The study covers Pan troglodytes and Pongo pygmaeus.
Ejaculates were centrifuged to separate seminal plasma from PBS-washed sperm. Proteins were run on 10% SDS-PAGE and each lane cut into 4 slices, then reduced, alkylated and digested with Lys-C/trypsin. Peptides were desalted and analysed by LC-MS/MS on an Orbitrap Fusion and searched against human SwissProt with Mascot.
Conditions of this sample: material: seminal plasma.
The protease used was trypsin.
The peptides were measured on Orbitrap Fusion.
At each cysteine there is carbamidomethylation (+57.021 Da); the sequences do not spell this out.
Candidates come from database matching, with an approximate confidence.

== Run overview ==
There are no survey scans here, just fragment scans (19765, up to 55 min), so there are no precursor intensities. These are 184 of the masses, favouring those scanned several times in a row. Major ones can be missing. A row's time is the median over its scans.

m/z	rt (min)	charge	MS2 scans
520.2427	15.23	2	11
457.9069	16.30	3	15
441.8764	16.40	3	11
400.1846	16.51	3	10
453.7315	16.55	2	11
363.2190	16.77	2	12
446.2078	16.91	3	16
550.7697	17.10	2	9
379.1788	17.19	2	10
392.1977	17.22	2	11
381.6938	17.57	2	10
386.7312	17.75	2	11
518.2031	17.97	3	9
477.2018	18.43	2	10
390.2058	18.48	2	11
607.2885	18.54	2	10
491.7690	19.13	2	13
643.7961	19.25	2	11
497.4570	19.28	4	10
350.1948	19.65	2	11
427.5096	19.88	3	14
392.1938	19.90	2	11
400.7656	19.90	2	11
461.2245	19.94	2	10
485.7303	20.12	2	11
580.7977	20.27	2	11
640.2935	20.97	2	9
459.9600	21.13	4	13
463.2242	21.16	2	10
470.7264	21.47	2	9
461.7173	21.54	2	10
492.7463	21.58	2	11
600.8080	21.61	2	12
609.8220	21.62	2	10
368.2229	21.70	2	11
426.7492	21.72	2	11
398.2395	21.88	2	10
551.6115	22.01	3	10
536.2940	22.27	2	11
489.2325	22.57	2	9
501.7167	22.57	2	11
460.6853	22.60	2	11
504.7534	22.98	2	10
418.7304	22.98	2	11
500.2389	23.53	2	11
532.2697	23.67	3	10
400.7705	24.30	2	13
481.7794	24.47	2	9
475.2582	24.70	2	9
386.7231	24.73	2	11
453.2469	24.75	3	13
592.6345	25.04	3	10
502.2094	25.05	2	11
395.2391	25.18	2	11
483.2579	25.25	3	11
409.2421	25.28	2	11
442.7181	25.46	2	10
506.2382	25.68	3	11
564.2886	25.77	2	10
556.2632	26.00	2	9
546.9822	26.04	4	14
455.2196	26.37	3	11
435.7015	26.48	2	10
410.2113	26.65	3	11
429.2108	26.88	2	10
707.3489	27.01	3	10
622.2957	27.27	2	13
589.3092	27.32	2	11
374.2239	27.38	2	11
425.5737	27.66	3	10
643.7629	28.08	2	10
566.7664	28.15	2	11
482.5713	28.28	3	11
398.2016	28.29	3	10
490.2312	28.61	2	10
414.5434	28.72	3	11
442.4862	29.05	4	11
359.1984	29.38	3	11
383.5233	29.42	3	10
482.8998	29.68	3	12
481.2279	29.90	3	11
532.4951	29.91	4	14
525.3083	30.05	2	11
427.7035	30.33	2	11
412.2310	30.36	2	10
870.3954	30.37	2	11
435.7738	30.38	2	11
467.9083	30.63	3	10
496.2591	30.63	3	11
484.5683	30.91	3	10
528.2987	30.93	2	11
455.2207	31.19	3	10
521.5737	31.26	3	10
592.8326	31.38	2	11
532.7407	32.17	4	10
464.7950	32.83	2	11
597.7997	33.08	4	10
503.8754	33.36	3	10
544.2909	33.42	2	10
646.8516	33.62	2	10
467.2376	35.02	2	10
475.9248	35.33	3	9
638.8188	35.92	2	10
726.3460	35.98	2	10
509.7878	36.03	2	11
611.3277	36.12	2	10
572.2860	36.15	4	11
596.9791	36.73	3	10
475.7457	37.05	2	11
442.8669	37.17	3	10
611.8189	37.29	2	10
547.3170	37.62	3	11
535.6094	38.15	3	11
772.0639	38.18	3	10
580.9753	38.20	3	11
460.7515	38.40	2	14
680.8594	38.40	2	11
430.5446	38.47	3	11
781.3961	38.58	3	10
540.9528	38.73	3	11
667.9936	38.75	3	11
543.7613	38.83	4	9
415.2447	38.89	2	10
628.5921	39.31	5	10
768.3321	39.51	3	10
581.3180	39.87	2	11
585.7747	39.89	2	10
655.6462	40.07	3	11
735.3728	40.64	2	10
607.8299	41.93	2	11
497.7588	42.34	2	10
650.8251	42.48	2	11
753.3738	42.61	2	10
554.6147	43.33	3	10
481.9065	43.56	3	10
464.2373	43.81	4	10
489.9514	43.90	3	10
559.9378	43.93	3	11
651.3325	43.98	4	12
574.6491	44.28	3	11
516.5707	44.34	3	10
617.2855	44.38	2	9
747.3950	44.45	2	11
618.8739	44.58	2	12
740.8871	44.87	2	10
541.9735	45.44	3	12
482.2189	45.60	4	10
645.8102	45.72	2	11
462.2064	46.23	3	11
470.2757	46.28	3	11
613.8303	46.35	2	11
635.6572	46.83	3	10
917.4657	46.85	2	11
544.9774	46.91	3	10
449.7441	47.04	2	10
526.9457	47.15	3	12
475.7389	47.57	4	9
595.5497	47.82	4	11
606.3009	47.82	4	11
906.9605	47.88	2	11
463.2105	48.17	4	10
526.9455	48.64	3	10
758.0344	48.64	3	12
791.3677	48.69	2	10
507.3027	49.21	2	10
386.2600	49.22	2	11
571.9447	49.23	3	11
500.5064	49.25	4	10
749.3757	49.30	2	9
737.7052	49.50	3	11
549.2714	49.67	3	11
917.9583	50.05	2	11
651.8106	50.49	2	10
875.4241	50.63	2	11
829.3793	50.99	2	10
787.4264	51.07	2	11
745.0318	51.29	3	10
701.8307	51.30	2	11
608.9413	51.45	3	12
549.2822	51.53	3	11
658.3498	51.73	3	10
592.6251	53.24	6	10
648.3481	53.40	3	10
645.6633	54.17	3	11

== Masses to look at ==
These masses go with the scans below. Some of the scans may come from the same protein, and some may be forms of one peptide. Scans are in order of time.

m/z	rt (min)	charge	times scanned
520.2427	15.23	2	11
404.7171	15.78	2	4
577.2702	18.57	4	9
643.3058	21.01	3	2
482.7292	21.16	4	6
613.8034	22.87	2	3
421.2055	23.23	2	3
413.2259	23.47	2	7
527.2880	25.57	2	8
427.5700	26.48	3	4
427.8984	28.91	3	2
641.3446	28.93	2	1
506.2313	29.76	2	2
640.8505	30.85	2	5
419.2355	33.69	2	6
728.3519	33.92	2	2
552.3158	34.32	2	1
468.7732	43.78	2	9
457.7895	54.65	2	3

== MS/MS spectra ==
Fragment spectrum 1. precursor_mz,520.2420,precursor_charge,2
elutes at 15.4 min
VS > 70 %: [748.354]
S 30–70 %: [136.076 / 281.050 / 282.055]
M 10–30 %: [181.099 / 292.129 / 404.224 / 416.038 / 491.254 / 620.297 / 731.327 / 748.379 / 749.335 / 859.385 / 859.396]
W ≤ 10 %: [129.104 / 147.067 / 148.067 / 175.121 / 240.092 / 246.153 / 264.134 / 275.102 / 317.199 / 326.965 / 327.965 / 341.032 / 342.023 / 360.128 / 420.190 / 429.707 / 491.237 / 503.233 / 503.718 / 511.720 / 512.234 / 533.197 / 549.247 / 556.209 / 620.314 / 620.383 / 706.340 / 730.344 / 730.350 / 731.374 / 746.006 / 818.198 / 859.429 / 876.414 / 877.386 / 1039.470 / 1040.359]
Interpreted peaks:
ion	m/z
y1 +R	175.121
y2 +A	246.153
y3 +A	317.199
y4 +S	404.224
y5 +S	491.254
y6 +E	620.297
y7 +Q	748.354
y8 +Q	876.414
b2 +YQ	292.129
b3 +Q	420.190
y7-H2O	730.350
y7-NH3	731.327
y8-NH3	859.385
y8-H2O++	429.707
b2-NH3	275.102
a2	264.134
parent	1039.470
immonium Y	136.076
Putative peptide: YQQESSAAR, 99%

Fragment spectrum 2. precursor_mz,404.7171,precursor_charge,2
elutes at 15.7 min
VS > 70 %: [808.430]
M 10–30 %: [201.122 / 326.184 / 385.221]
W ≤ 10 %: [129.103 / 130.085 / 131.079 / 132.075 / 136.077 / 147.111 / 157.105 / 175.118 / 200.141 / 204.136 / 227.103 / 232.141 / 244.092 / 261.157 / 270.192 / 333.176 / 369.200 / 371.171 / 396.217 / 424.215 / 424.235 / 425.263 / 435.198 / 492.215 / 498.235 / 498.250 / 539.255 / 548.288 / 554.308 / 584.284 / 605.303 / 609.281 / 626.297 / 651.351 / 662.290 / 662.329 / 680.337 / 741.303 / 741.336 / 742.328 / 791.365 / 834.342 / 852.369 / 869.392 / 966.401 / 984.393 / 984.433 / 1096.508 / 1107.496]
Interpreted peaks:
ion	m/z
y1 +K	147.111
y2 +G	204.136
y3 +G	261.157
y4 +Y	424.215
y5 +N[+0.9840]	539.255
b2 +RL	270.192
b3 +N[+0.9840]	385.221
b4 +Y	548.288
b5 +G	605.303
b6 +G	662.329
y1-H2O	129.103
y1-NH3	130.085
parent	808.430
immonium Y	136.077
Putative peptide: RLN[+0.9840]YGGK, 99%

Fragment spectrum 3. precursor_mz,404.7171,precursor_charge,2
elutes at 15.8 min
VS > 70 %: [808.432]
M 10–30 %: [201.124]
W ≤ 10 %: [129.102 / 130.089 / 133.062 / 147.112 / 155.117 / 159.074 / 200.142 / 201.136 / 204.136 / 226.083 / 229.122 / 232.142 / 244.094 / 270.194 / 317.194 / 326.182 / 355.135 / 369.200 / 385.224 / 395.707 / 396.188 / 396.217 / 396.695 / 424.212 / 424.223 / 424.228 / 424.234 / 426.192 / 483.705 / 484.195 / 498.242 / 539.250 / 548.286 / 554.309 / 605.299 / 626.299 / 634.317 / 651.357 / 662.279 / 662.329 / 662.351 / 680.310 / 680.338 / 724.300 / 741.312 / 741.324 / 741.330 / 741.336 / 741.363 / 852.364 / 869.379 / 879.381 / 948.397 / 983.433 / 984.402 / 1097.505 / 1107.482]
Same precursor as scan 2 and at about the same time. Shared peaks include scan 2's b3, b4, b5, b6, y1, y2, y4 and y5.
Interpreted peaks:
ion	m/z
y1 +K	147.112
y2 +G	204.136
y4 +YG	424.223
y5 +N[+0.9840]	539.250
b2 +RL	270.194
b3 +N[+0.9840]	385.224
b4 +Y	548.286
b5 +G	605.299
b6 +G	662.329
y1-H2O	129.102
y1-NH3	130.089
parent	808.432
Putative peptide: RLN[+0.9840]YGGK, 70%; other, 30%

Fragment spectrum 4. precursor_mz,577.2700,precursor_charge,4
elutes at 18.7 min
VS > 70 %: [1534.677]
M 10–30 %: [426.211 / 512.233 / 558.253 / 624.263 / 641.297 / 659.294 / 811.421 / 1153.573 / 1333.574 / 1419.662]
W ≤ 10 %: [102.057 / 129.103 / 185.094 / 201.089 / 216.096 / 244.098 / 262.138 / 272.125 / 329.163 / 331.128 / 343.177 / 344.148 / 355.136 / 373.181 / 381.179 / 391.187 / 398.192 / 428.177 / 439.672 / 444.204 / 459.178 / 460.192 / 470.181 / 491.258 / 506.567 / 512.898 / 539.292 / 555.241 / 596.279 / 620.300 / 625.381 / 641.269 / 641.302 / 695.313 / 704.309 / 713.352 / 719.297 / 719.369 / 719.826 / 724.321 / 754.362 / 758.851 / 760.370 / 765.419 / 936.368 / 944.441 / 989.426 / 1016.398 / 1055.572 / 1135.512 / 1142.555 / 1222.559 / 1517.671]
Interpreted peaks:
ion	m/z
y2 +N[+0.9840]K	262.138
y3 +E	391.187
y6 +GHK	713.352
y10	1222.559
y13 +PSQ	1534.677
y13+++	512.233
b2 +SQ	216.096
b3 +D	331.128
b4 +Q	459.178
b5 +V	558.253
b6 +T	659.294
y1-H2O	129.103
y11-NH3	1333.574
y13-NH3	1517.671
y13-H2O++	758.851
b6-H2O	641.297
b7-H2O	754.362
int PSQD	428.177
int DQVT	444.204
Putative peptide: SQDQVTIPSQDQEHGHKEN[+0.9840]K, 98%

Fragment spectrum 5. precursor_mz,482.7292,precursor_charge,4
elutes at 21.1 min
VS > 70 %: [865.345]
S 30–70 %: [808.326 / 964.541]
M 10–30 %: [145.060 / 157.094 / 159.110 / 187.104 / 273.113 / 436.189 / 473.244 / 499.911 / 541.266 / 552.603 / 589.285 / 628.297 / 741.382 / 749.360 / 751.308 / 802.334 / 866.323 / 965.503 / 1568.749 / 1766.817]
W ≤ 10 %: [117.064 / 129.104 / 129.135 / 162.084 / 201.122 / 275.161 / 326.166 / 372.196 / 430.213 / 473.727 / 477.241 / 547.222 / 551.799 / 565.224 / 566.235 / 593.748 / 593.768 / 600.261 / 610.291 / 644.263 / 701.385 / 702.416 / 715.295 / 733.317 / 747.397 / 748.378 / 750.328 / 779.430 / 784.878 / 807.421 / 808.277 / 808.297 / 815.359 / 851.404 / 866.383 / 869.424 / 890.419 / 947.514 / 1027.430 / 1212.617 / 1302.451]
Interpreted peaks:
ion	m/z
y4	541.266
y5 +S	628.297
y6 +L	741.382
y12++	749.360
y12+++	499.911
y13 +A	1568.749
y13++	784.878
y14+++ +S	552.603
b2 +SG	145.060
b3 +Q	273.113
y5-H2O	610.291
y15-NH3	1766.817
a2	117.064
Putative peptide: SGQSADREQDLLSHEQK, 90%

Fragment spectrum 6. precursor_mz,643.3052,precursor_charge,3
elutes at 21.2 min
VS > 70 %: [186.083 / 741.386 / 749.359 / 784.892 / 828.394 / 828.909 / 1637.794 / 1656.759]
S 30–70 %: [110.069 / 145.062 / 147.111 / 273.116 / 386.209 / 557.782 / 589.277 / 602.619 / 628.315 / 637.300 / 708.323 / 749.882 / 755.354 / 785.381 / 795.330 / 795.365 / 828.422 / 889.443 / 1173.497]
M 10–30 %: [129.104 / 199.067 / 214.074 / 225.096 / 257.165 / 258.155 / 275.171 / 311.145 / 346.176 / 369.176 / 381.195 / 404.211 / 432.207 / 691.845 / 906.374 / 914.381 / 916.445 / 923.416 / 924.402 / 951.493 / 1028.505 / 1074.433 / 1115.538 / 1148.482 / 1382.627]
Same neutral mass as scan 5, at another charge and at about the same time. The peaks in common include that scan's b2, b3, y6, y12++ and y13++.
Interpreted peaks:
ion	m/z
y1 +K	147.111
y2 +Q	275.171
y3 +E	404.211
y5 +SH	628.315
y6 +L	741.386
y11++	691.845
y12++ +D	749.359
y13++ +A	784.892
y14++ +S	828.394
b2 +SG	145.062
b3 +Q	273.116
b10	1074.433
y3-H2O	386.209
y8-H2O	951.493
y14-H2O	1637.794
parent-H2O+++	637.300
int SH	225.096
immonium H	110.069
Putative peptide: SGQSADREQDLLSHEQK, 99%

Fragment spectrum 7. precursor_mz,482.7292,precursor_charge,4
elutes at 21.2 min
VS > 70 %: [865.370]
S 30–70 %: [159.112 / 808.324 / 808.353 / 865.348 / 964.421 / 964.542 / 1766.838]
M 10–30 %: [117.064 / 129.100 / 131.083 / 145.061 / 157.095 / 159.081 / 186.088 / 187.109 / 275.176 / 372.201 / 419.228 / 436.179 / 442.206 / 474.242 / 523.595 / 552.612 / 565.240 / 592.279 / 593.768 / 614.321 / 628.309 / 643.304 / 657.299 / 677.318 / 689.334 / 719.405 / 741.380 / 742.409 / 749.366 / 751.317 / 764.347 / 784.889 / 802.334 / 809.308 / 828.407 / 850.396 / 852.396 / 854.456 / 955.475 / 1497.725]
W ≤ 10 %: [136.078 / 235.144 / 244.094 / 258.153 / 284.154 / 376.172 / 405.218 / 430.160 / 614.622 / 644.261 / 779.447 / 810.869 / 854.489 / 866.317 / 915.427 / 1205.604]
Same precursor as scan 5 and at about the same time. Shared peaks include scan 5's b2, y5, y6, y12++, y13++ and y14+++.
Interpreted peaks:
ion	m/z
y2 +QK	275.176
y5 +SHE	628.309
y6 +L	741.380
y7 +L	854.489
y12	1497.725
y12++	749.366
y13++ +A	784.889
y13+++	523.595
y14++ +S	828.407
y14+++	552.612
b2 +SG	145.061
y7-NH3++	419.228
y15-NH3	1766.838
a2	117.064
Putative peptide: SGQSADREQDLLSHEQK, 90%

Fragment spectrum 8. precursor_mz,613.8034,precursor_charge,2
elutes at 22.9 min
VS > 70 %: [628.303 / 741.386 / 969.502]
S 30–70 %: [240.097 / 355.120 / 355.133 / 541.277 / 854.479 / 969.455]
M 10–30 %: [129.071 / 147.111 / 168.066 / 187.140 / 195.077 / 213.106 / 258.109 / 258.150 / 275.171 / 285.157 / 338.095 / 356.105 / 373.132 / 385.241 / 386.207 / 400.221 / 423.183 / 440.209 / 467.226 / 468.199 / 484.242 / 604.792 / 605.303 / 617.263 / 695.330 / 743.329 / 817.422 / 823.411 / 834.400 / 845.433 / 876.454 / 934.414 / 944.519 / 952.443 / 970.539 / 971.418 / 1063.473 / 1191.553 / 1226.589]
Relative to scan 5, the neutral mass is about 701.30 Da lighter. The peaks in common include scan 5's y4, y5 and y6.
Interpreted peaks:
ion	m/z
y1 +K	147.111
y2 +Q	275.171
y4 +HE	541.277
y5 +S	628.303
y6 +L	741.386
y7 +L	854.479
y8 +D	969.502
b2 +EQ	258.109
b3 +D	373.132
b8	952.443
y2-NH3	258.150
y3-H2O	386.207
b2-H2O	240.097
b3-H2O	355.120
b3-NH3	356.105
b8-H2O	934.414
b9-NH3	1063.473
parent-H2O++	604.792
int LSHE	467.226
Putative peptide: EQDLLSHEQK, 99%

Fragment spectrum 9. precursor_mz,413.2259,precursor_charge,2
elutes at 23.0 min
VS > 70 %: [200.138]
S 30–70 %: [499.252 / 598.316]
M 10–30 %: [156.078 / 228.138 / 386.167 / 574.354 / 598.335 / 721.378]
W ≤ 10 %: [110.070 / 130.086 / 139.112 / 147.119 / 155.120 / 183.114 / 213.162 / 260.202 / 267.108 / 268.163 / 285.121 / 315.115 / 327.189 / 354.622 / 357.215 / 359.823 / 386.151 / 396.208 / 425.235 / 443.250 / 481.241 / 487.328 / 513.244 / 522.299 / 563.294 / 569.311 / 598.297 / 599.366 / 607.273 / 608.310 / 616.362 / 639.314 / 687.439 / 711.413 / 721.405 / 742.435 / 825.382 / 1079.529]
Interpreted peaks:
ion	m/z
y1 +H	156.078
y2 +E	285.121
y3 +T	386.167
y4 +I	499.252
y5 +V	598.316
y6 +I	711.413
b2 +NI	228.138
y2-H2O	267.108
y4-H2O	481.241
a2	200.138
int IV	213.162
int VITE	443.250
immonium H	110.070
Putative peptide: NIVITEH, 99%

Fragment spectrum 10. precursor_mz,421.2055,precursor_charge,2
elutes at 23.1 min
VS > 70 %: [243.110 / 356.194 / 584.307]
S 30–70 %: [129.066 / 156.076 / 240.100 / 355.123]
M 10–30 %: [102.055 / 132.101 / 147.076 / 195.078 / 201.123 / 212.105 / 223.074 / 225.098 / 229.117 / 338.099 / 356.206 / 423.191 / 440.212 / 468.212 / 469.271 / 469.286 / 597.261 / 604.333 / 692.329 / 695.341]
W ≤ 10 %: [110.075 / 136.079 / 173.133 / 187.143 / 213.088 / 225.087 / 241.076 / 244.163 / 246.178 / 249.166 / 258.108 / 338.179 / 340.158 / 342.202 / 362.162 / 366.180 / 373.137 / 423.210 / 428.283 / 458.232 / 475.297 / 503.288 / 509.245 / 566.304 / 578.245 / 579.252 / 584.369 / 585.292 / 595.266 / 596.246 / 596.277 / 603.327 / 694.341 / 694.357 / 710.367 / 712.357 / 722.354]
Against scan 8, the neutral mass is about 385.20 Da lighter. Recurring here: that scan's b2 and b3. Shifted by that mass: scan 8's y4 to 156.076 (y1 here), y5 to 243.110 (y2 here), y6 to 356.194 (y3 here), y7 to 469.271 (y4 here), y8 to 584.307 (y5 here).
Interpreted peaks:
ion	m/z
y1 +H	156.076
y2 +S	243.110
y3 +L	356.194
y4 +L	469.271
y5 +D	584.307
y6 +Q	712.357
b2 +EQ	258.108
b3 +D	373.137
y2-H2O	225.098
y3-H2O	338.179
y5-H2O	566.304
y6-H2O	694.357
y6-NH3	695.341
b2-H2O	240.100
b3-H2O	355.123
b4-H2O	468.212
a1	102.055
int LS	201.123
int DL	229.117
int DLL	342.202
Putative peptide: EQDLLSH, 99%

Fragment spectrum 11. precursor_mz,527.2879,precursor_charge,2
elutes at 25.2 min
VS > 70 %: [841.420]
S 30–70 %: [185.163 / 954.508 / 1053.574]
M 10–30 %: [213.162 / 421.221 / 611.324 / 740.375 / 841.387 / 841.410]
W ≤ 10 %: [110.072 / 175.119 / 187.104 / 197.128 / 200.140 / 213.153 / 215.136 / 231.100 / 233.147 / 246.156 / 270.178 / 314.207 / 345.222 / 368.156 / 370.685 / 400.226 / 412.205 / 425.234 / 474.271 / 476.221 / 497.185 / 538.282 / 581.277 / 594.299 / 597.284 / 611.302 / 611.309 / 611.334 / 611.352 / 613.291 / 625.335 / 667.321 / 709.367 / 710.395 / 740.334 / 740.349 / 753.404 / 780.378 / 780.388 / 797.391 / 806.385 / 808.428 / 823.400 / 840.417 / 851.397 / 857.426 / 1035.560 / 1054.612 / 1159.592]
Interpreted peaks:
ion	m/z
y1 +R	175.119
y2 +A	246.156
y3 +V	345.222
y4 +E	474.271
y5 +H	611.324
y6 +E	740.375
y6++	370.685
y7 +T	841.420
y8 +I	954.508
b2 +VI	213.162
b3 +T	314.207
b7	808.428
y5-NH3	594.299
y7-H2O	823.400
y7-H2O++	412.205
b4-H2O	425.234
a2	185.163
parent	1053.574
int TE	231.100
int TEH	368.156
immonium H	110.072
Putative peptide: VITEHEVAR, 99%

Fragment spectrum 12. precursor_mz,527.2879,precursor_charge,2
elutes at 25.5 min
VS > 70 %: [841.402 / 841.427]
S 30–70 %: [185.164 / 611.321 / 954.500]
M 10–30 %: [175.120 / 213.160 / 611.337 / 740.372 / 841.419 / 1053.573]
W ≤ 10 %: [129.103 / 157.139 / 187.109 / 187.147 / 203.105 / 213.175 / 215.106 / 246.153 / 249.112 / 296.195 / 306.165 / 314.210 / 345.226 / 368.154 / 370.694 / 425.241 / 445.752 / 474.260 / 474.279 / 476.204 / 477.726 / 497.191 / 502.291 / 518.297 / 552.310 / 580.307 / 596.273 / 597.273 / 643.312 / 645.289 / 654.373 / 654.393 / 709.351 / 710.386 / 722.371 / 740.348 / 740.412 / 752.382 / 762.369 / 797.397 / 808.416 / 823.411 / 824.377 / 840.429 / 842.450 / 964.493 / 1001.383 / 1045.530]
Same precursor as scan 11 and at about the same time. The peaks in common include that scan's y2, y3, y4, y5, y6, y6++, y7 and y8.
Interpreted peaks:
ion	m/z
y1 +R	175.120
y2 +A	246.153
y3 +V	345.226
y4 +E	474.260
y5 +H	611.321
y5++	306.165
y6 +E	740.372
y6++	370.694
y7 +T	841.419
y8 +I	954.500
b2 +VI	213.160
b3 +T	314.210
b5 +EH	580.307
b6 +E	709.351
b7 +V	808.416
y6-H2O	722.371
y7-H2O	823.411
y7-NH3	824.377
b3-H2O	296.195
b4-H2O	425.241
a2	185.164
a5	552.310
parent	1053.573
int TEH	368.154
Putative peptide: VITEHEVAR, 99%

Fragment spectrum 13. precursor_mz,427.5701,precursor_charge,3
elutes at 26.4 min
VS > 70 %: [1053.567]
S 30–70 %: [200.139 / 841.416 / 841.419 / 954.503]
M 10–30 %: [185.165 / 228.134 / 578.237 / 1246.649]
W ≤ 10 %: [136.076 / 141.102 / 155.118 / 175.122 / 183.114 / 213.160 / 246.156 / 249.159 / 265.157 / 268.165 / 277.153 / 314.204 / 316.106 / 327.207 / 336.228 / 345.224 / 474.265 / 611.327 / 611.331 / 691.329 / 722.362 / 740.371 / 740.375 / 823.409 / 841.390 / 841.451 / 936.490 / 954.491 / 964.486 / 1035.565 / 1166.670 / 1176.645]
Against scan 11, the neutral mass is about 227.13 Da heavier. The peaks in common include scan 11's y1, y2, y3, y4, y5, y6, y7 and y8. Moved by the same mass: that scan's b7 to 1035.565 (b9 here).
Interpreted peaks:
ion	m/z
y1 +R	175.122
y2 +A	246.156
y3 +V	345.224
y4 +E	474.265
y5 +H	611.327
y6 +E	740.371
y7 +T	841.416
y8 +I	954.503
y9 +V	1053.567
y10 +I	1166.670
b2 +NI	228.134
b3 +V	327.207
b8	936.490
b9 +V	1035.565
y6-H2O	722.362
y7-H2O	823.409
a2	200.139
int IV-CO	185.165
int IV	213.160
Putative peptide: NIVITEHEVAR, 99%

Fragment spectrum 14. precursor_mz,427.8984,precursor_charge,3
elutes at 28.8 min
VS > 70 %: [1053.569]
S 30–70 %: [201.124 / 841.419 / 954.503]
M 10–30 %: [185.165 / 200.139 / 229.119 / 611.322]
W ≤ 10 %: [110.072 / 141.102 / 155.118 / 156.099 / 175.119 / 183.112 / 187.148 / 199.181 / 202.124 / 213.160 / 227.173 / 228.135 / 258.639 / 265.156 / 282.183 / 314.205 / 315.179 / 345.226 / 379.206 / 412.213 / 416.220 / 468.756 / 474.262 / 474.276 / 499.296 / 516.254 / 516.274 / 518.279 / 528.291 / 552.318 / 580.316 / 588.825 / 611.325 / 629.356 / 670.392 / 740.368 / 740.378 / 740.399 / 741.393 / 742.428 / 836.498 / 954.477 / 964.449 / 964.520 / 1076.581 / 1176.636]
Relative to scan 13, the neutral mass is about 0.98 Da heavier. Shared peaks include scan 13's y1, y3, y4, y5, y6, y7, y8 and y9. Shifted by that mass: scan 13's b2 to 229.119.
Interpreted peaks:
ion	m/z
y1 +R	175.119
y3 +VA	345.226
y4 +E	474.262
y5 +H	611.325
y6 +E	740.368
y7 +T	841.419
y8 +I	954.503
y9 +V	1053.569
b2 +N[+0.9840]I	229.119
y7-H2O++	412.213
y8-H2O++	468.756
y9-H2O++	518.279
a2	201.124
int IV-CO	185.165
int IV	213.160
immonium H	110.072
Putative peptide: N[+0.9840]IVITEHEVAR, 75%; NIVITEHEVAR with an M+1 precursor, 10%
Either deamidation, or the instrument picked a heavier isotope.

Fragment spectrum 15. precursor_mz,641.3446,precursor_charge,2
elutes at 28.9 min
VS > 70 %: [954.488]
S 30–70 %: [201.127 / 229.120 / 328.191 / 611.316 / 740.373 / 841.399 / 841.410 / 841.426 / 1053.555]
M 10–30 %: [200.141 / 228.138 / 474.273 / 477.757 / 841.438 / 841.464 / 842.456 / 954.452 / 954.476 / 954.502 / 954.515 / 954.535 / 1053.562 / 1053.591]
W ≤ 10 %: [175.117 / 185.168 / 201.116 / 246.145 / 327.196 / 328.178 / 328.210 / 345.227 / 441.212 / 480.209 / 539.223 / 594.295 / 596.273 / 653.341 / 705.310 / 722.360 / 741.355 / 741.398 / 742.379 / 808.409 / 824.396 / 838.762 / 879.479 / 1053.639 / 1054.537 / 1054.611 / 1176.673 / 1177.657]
Compared with scan 13, this peptide measures about 0.99 Da heavier. The peaks in common include that scan's y1, y3, y4, y5, y6, y7, y8 and y9. Moved by the same mass: scan 13's b2 to 229.120, b3 to 328.191.
Interpreted peaks:
ion	m/z
y1 +R	175.117
y3 +VA	345.227
y4 +E	474.273
y5 +H	611.316
y6 +E	740.373
y7 +T	841.410
y8 +I	954.502
y8++	477.757
y9 +V	1053.562
b2 +N[+0.9840]I	229.120
b3 +V	328.191
b7	808.409
y5-NH3	594.295
y6-H2O	722.360
y7-NH3	824.396
b6-H2O	653.341
a2	201.127
Putative peptide: N[+0.9840]IVITEHEVAR, 95%

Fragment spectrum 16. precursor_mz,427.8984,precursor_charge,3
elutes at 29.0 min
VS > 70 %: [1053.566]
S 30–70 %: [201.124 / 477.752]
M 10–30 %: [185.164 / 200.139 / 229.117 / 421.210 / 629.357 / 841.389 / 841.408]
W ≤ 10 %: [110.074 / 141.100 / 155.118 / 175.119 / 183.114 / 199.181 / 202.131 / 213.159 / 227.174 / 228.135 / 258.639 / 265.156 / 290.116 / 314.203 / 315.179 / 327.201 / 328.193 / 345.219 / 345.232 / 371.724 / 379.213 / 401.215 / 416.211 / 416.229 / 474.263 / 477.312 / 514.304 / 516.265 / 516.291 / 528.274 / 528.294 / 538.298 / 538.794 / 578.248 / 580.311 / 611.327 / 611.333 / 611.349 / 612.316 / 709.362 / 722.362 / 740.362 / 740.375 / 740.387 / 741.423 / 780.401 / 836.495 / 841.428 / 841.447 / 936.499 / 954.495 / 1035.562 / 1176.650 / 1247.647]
The same neutral mass as scan 15, in a different charge state and at about the same time. Recurring here: that scan's y3, y4, y5, y6, y7, y8, y8++ and y9.
Interpreted peaks:
ion	m/z
y1 +R	175.119
y3 +VA	345.219
y4 +E	474.263
y5 +H	611.327
y6 +E	740.375
y7 +T	841.408
y7++	421.210
y8 +I	954.495
y8++	477.752
y9 +V	1053.566
b2 +N[+0.9840]I	229.117
b3 +V	328.193
y6-H2O	722.362
y8-H2O	936.499
y9-H2O	1035.562
a2	201.124
int IV-CO	185.164
int IV	213.159
immonium H	110.074
Putative peptide: N[+0.9840]IVITEHEVAR, 75%; NIVITEHEVAR with an M+1 precursor, 20%
Either deamidation, or the instrument picked a heavier isotope.

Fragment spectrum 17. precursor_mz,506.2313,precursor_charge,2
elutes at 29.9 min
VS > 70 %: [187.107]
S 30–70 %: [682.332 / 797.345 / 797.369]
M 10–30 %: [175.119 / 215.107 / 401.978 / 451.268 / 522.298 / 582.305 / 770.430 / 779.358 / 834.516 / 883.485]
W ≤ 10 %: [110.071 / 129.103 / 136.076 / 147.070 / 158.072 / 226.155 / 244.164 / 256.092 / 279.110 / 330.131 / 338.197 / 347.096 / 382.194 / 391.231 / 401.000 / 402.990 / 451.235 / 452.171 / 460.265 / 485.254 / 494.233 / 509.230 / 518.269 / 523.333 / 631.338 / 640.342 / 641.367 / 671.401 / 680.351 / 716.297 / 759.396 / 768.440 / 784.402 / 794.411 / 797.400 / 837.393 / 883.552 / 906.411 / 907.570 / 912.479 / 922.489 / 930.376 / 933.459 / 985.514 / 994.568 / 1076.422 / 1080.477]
Interpreted peaks:
ion	m/z
y1 +R	175.119
y3 +YL	451.268
y4 +A	522.298
y5 +C	682.332
y6 +D	797.369
b2 +DV	215.107
b3 +D	330.131
y6-H2O	779.358
a2	187.107
immonium Y	136.076
Putative peptide: DVDCAYLR, 98%

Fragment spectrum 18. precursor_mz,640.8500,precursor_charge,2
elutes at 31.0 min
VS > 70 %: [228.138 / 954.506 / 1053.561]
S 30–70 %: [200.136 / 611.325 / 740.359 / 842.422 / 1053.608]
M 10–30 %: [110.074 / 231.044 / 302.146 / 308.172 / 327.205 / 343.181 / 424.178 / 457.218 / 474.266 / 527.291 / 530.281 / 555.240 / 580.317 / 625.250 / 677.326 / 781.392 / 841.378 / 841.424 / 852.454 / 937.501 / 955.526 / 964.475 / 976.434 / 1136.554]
Same neutral mass as scan 13, in a different charge state, but 5 min later. The peaks in common include scan 13's b2, b3, y4, y5, y6, y7, y8 and y9.
Interpreted peaks:
ion	m/z
y4	474.266
y5 +H	611.325
y6 +E	740.359
y7 +T	841.424
y8 +I	954.506
y9 +V	1053.561
y9++	527.291
b2 +NI	228.138
b3 +V	327.205
a2	200.136
immonium H	110.074
Putative peptide: NIVITEHEVAR, 99%

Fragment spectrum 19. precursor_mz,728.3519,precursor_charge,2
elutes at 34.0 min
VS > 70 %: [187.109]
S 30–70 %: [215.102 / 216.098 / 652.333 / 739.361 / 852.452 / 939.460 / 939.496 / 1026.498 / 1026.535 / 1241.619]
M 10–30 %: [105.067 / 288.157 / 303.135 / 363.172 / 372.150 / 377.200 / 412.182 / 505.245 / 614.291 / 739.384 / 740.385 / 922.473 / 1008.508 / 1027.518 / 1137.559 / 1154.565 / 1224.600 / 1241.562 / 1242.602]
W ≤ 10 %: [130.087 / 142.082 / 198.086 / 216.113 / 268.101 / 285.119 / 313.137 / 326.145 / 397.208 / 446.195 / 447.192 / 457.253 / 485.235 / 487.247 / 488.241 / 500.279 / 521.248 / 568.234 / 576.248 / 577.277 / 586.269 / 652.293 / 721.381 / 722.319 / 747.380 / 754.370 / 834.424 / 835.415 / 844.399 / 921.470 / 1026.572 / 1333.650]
Interpreted peaks:
ion	m/z
y3 +TEK	377.200
y5 +FQ	652.333
y6 +S	739.361
y7 +I	852.452
y8 +S	939.496
y9 +S	1026.498
y10 +Q	1154.565
y11 +S	1241.619
b2 +DV	215.102
y1-NH3	130.087
y4-H2O	487.247
y4-NH3	488.241
y7-H2O	834.424
y7-NH3	835.415
y8-H2O	921.470
y9-H2O	1008.508
y9-NH3++	505.245
y10-NH3	1137.559
b4-H2O	412.182
a2	187.109
int SQ-H2O	198.086
int SQ	216.098
int SSI	288.157
Putative peptide: DVSQSSISFQTEK, 99%

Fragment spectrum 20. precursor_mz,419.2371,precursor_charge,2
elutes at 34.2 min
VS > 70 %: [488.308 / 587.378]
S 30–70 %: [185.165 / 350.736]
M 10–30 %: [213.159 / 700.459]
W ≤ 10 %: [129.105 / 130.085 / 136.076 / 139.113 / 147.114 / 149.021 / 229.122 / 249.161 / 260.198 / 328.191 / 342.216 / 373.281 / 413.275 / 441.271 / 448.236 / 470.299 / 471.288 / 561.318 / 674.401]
Interpreted peaks:
ion	m/z
y1 +K	147.114
y2 +L	260.198
y3 +L	373.281
y4 +D	488.308
y5 +V	587.378
y1-NH3	130.085
y4-H2O	470.299
y4-NH3	471.288
int VDLL	441.271
immonium Y	136.076
Putative peptide: SYVDLLK, 95%

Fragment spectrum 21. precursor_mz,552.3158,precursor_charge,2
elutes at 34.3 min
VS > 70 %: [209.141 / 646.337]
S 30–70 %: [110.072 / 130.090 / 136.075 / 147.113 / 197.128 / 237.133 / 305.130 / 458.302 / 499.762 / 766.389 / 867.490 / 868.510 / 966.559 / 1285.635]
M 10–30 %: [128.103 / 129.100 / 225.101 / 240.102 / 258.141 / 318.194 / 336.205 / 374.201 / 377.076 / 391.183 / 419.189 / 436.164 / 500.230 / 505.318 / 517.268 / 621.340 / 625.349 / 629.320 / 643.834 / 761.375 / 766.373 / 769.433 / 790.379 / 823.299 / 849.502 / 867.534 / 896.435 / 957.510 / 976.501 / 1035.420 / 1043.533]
Interpreted peaks:
ion	m/z
y1 +K	147.113
y4 +PTL	458.302
y7 +VFY	867.490
y8 +V	966.559
b2 +HV	237.133
b3 +V	336.205
b5 +FY	646.337
b8 +PTL	957.510
y1-H2O	129.100
y7-H2O	849.502
b3-H2O	318.194
a2	209.141
immonium H	110.072
immonium Y	136.075
Putative peptide: HVVFYPTLK, 70%; other, 30%

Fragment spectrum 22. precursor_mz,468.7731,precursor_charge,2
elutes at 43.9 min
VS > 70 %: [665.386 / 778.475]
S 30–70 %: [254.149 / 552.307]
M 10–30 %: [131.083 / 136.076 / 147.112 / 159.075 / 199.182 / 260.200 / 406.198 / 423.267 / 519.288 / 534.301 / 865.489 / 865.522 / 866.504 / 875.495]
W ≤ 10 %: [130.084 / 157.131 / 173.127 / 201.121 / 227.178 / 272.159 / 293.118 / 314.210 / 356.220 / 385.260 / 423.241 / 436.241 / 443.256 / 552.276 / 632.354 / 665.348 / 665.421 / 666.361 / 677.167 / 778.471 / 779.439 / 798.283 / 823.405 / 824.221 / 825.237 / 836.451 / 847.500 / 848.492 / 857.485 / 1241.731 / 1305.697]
Interpreted peaks:
ion	m/z
y1 +K	147.112
y2 +I	260.200
y3 +Y	423.267
y4 +E	552.307
y5 +I	665.386
y6 +L	778.471
y7 +S	865.489
b2 +AS	159.075
b3 +L	272.159
y1-NH3	130.084
y4-H2O	534.301
y7-H2O	847.500
y7-NH3	848.492
b3-H2O	254.149
a2	131.083
int LI-CO	199.182
int LI	227.178
int SLI	314.210
int LIE	356.220
int IEY	406.198
immonium Y	136.076
Putative peptide: ASLIEYIK, 99%

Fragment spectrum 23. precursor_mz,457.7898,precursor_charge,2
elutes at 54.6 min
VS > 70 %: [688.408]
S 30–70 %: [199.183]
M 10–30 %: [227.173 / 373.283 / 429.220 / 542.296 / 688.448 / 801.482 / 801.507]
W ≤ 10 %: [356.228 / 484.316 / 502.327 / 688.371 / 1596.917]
Interpreted peaks:
ion	m/z
y3 +LIK	373.283
y4 +E	502.327
y5 +W	688.408
y6 +I	801.482
b2 +II	227.173
b4 +WE	542.296
y4-H2O	484.316
a2	199.183
Putative peptide: IIWELIK, 85%; other, 15%

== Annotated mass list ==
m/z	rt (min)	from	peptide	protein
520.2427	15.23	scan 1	YQQESSAAR	SEMG2
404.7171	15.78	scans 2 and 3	RLN[+0.9840]YGGK	SEMG2
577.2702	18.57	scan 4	SQDQVTIPSQDQEHGHKEN[+0.9840]K	SEMG2
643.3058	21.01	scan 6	SGQSADREQDLLSHEQK	SEMG2
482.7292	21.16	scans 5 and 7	SGQSADREQDLLSHEQK	SEMG2
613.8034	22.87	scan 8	EQDLLSHEQK	SEMG2
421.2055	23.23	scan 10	EQDLLSH	SEMG2
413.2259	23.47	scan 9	NIVITEH	SEMG2
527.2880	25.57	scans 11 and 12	VITEHEVAR	SEMG2
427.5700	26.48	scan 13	NIVITEHEVAR	SEMG2
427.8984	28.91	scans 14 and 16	N[+0.9840]IVITEHEVAR (uncertain)	SEMG2
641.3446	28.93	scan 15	N[+0.9840]IVITEHEVAR	SEMG2
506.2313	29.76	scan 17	DVDCAYLR	-
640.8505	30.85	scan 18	NIVITEHEVAR	SEMG2
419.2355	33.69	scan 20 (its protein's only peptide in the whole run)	SYVDLLK	NAA15 (rests on one peptide)
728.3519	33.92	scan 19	DVSQSSISFQTEK	SEMG2
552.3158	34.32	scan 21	HVVFYPTLK (uncertain)	CHID1, if the peptide is right
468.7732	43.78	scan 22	ASLIEYIK	Carboxypeptidase M (A0A2J8K4Q6)
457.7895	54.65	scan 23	IIWELIK	IDH1

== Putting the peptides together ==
- Scans 1, 2, 4, 5, 6, 7, 8, 9, 10, 11, 12, 13, 14, 15, 16, 18 and 19: 10 peptides of Semenogelin-2 (SEMG2, P0C7A5, Pongo pygmaeus). These scans cover residues 445-464, 476-482, 487-499, 526-542 and 545-564 of its 581 residues. Scan 3 may belong here too.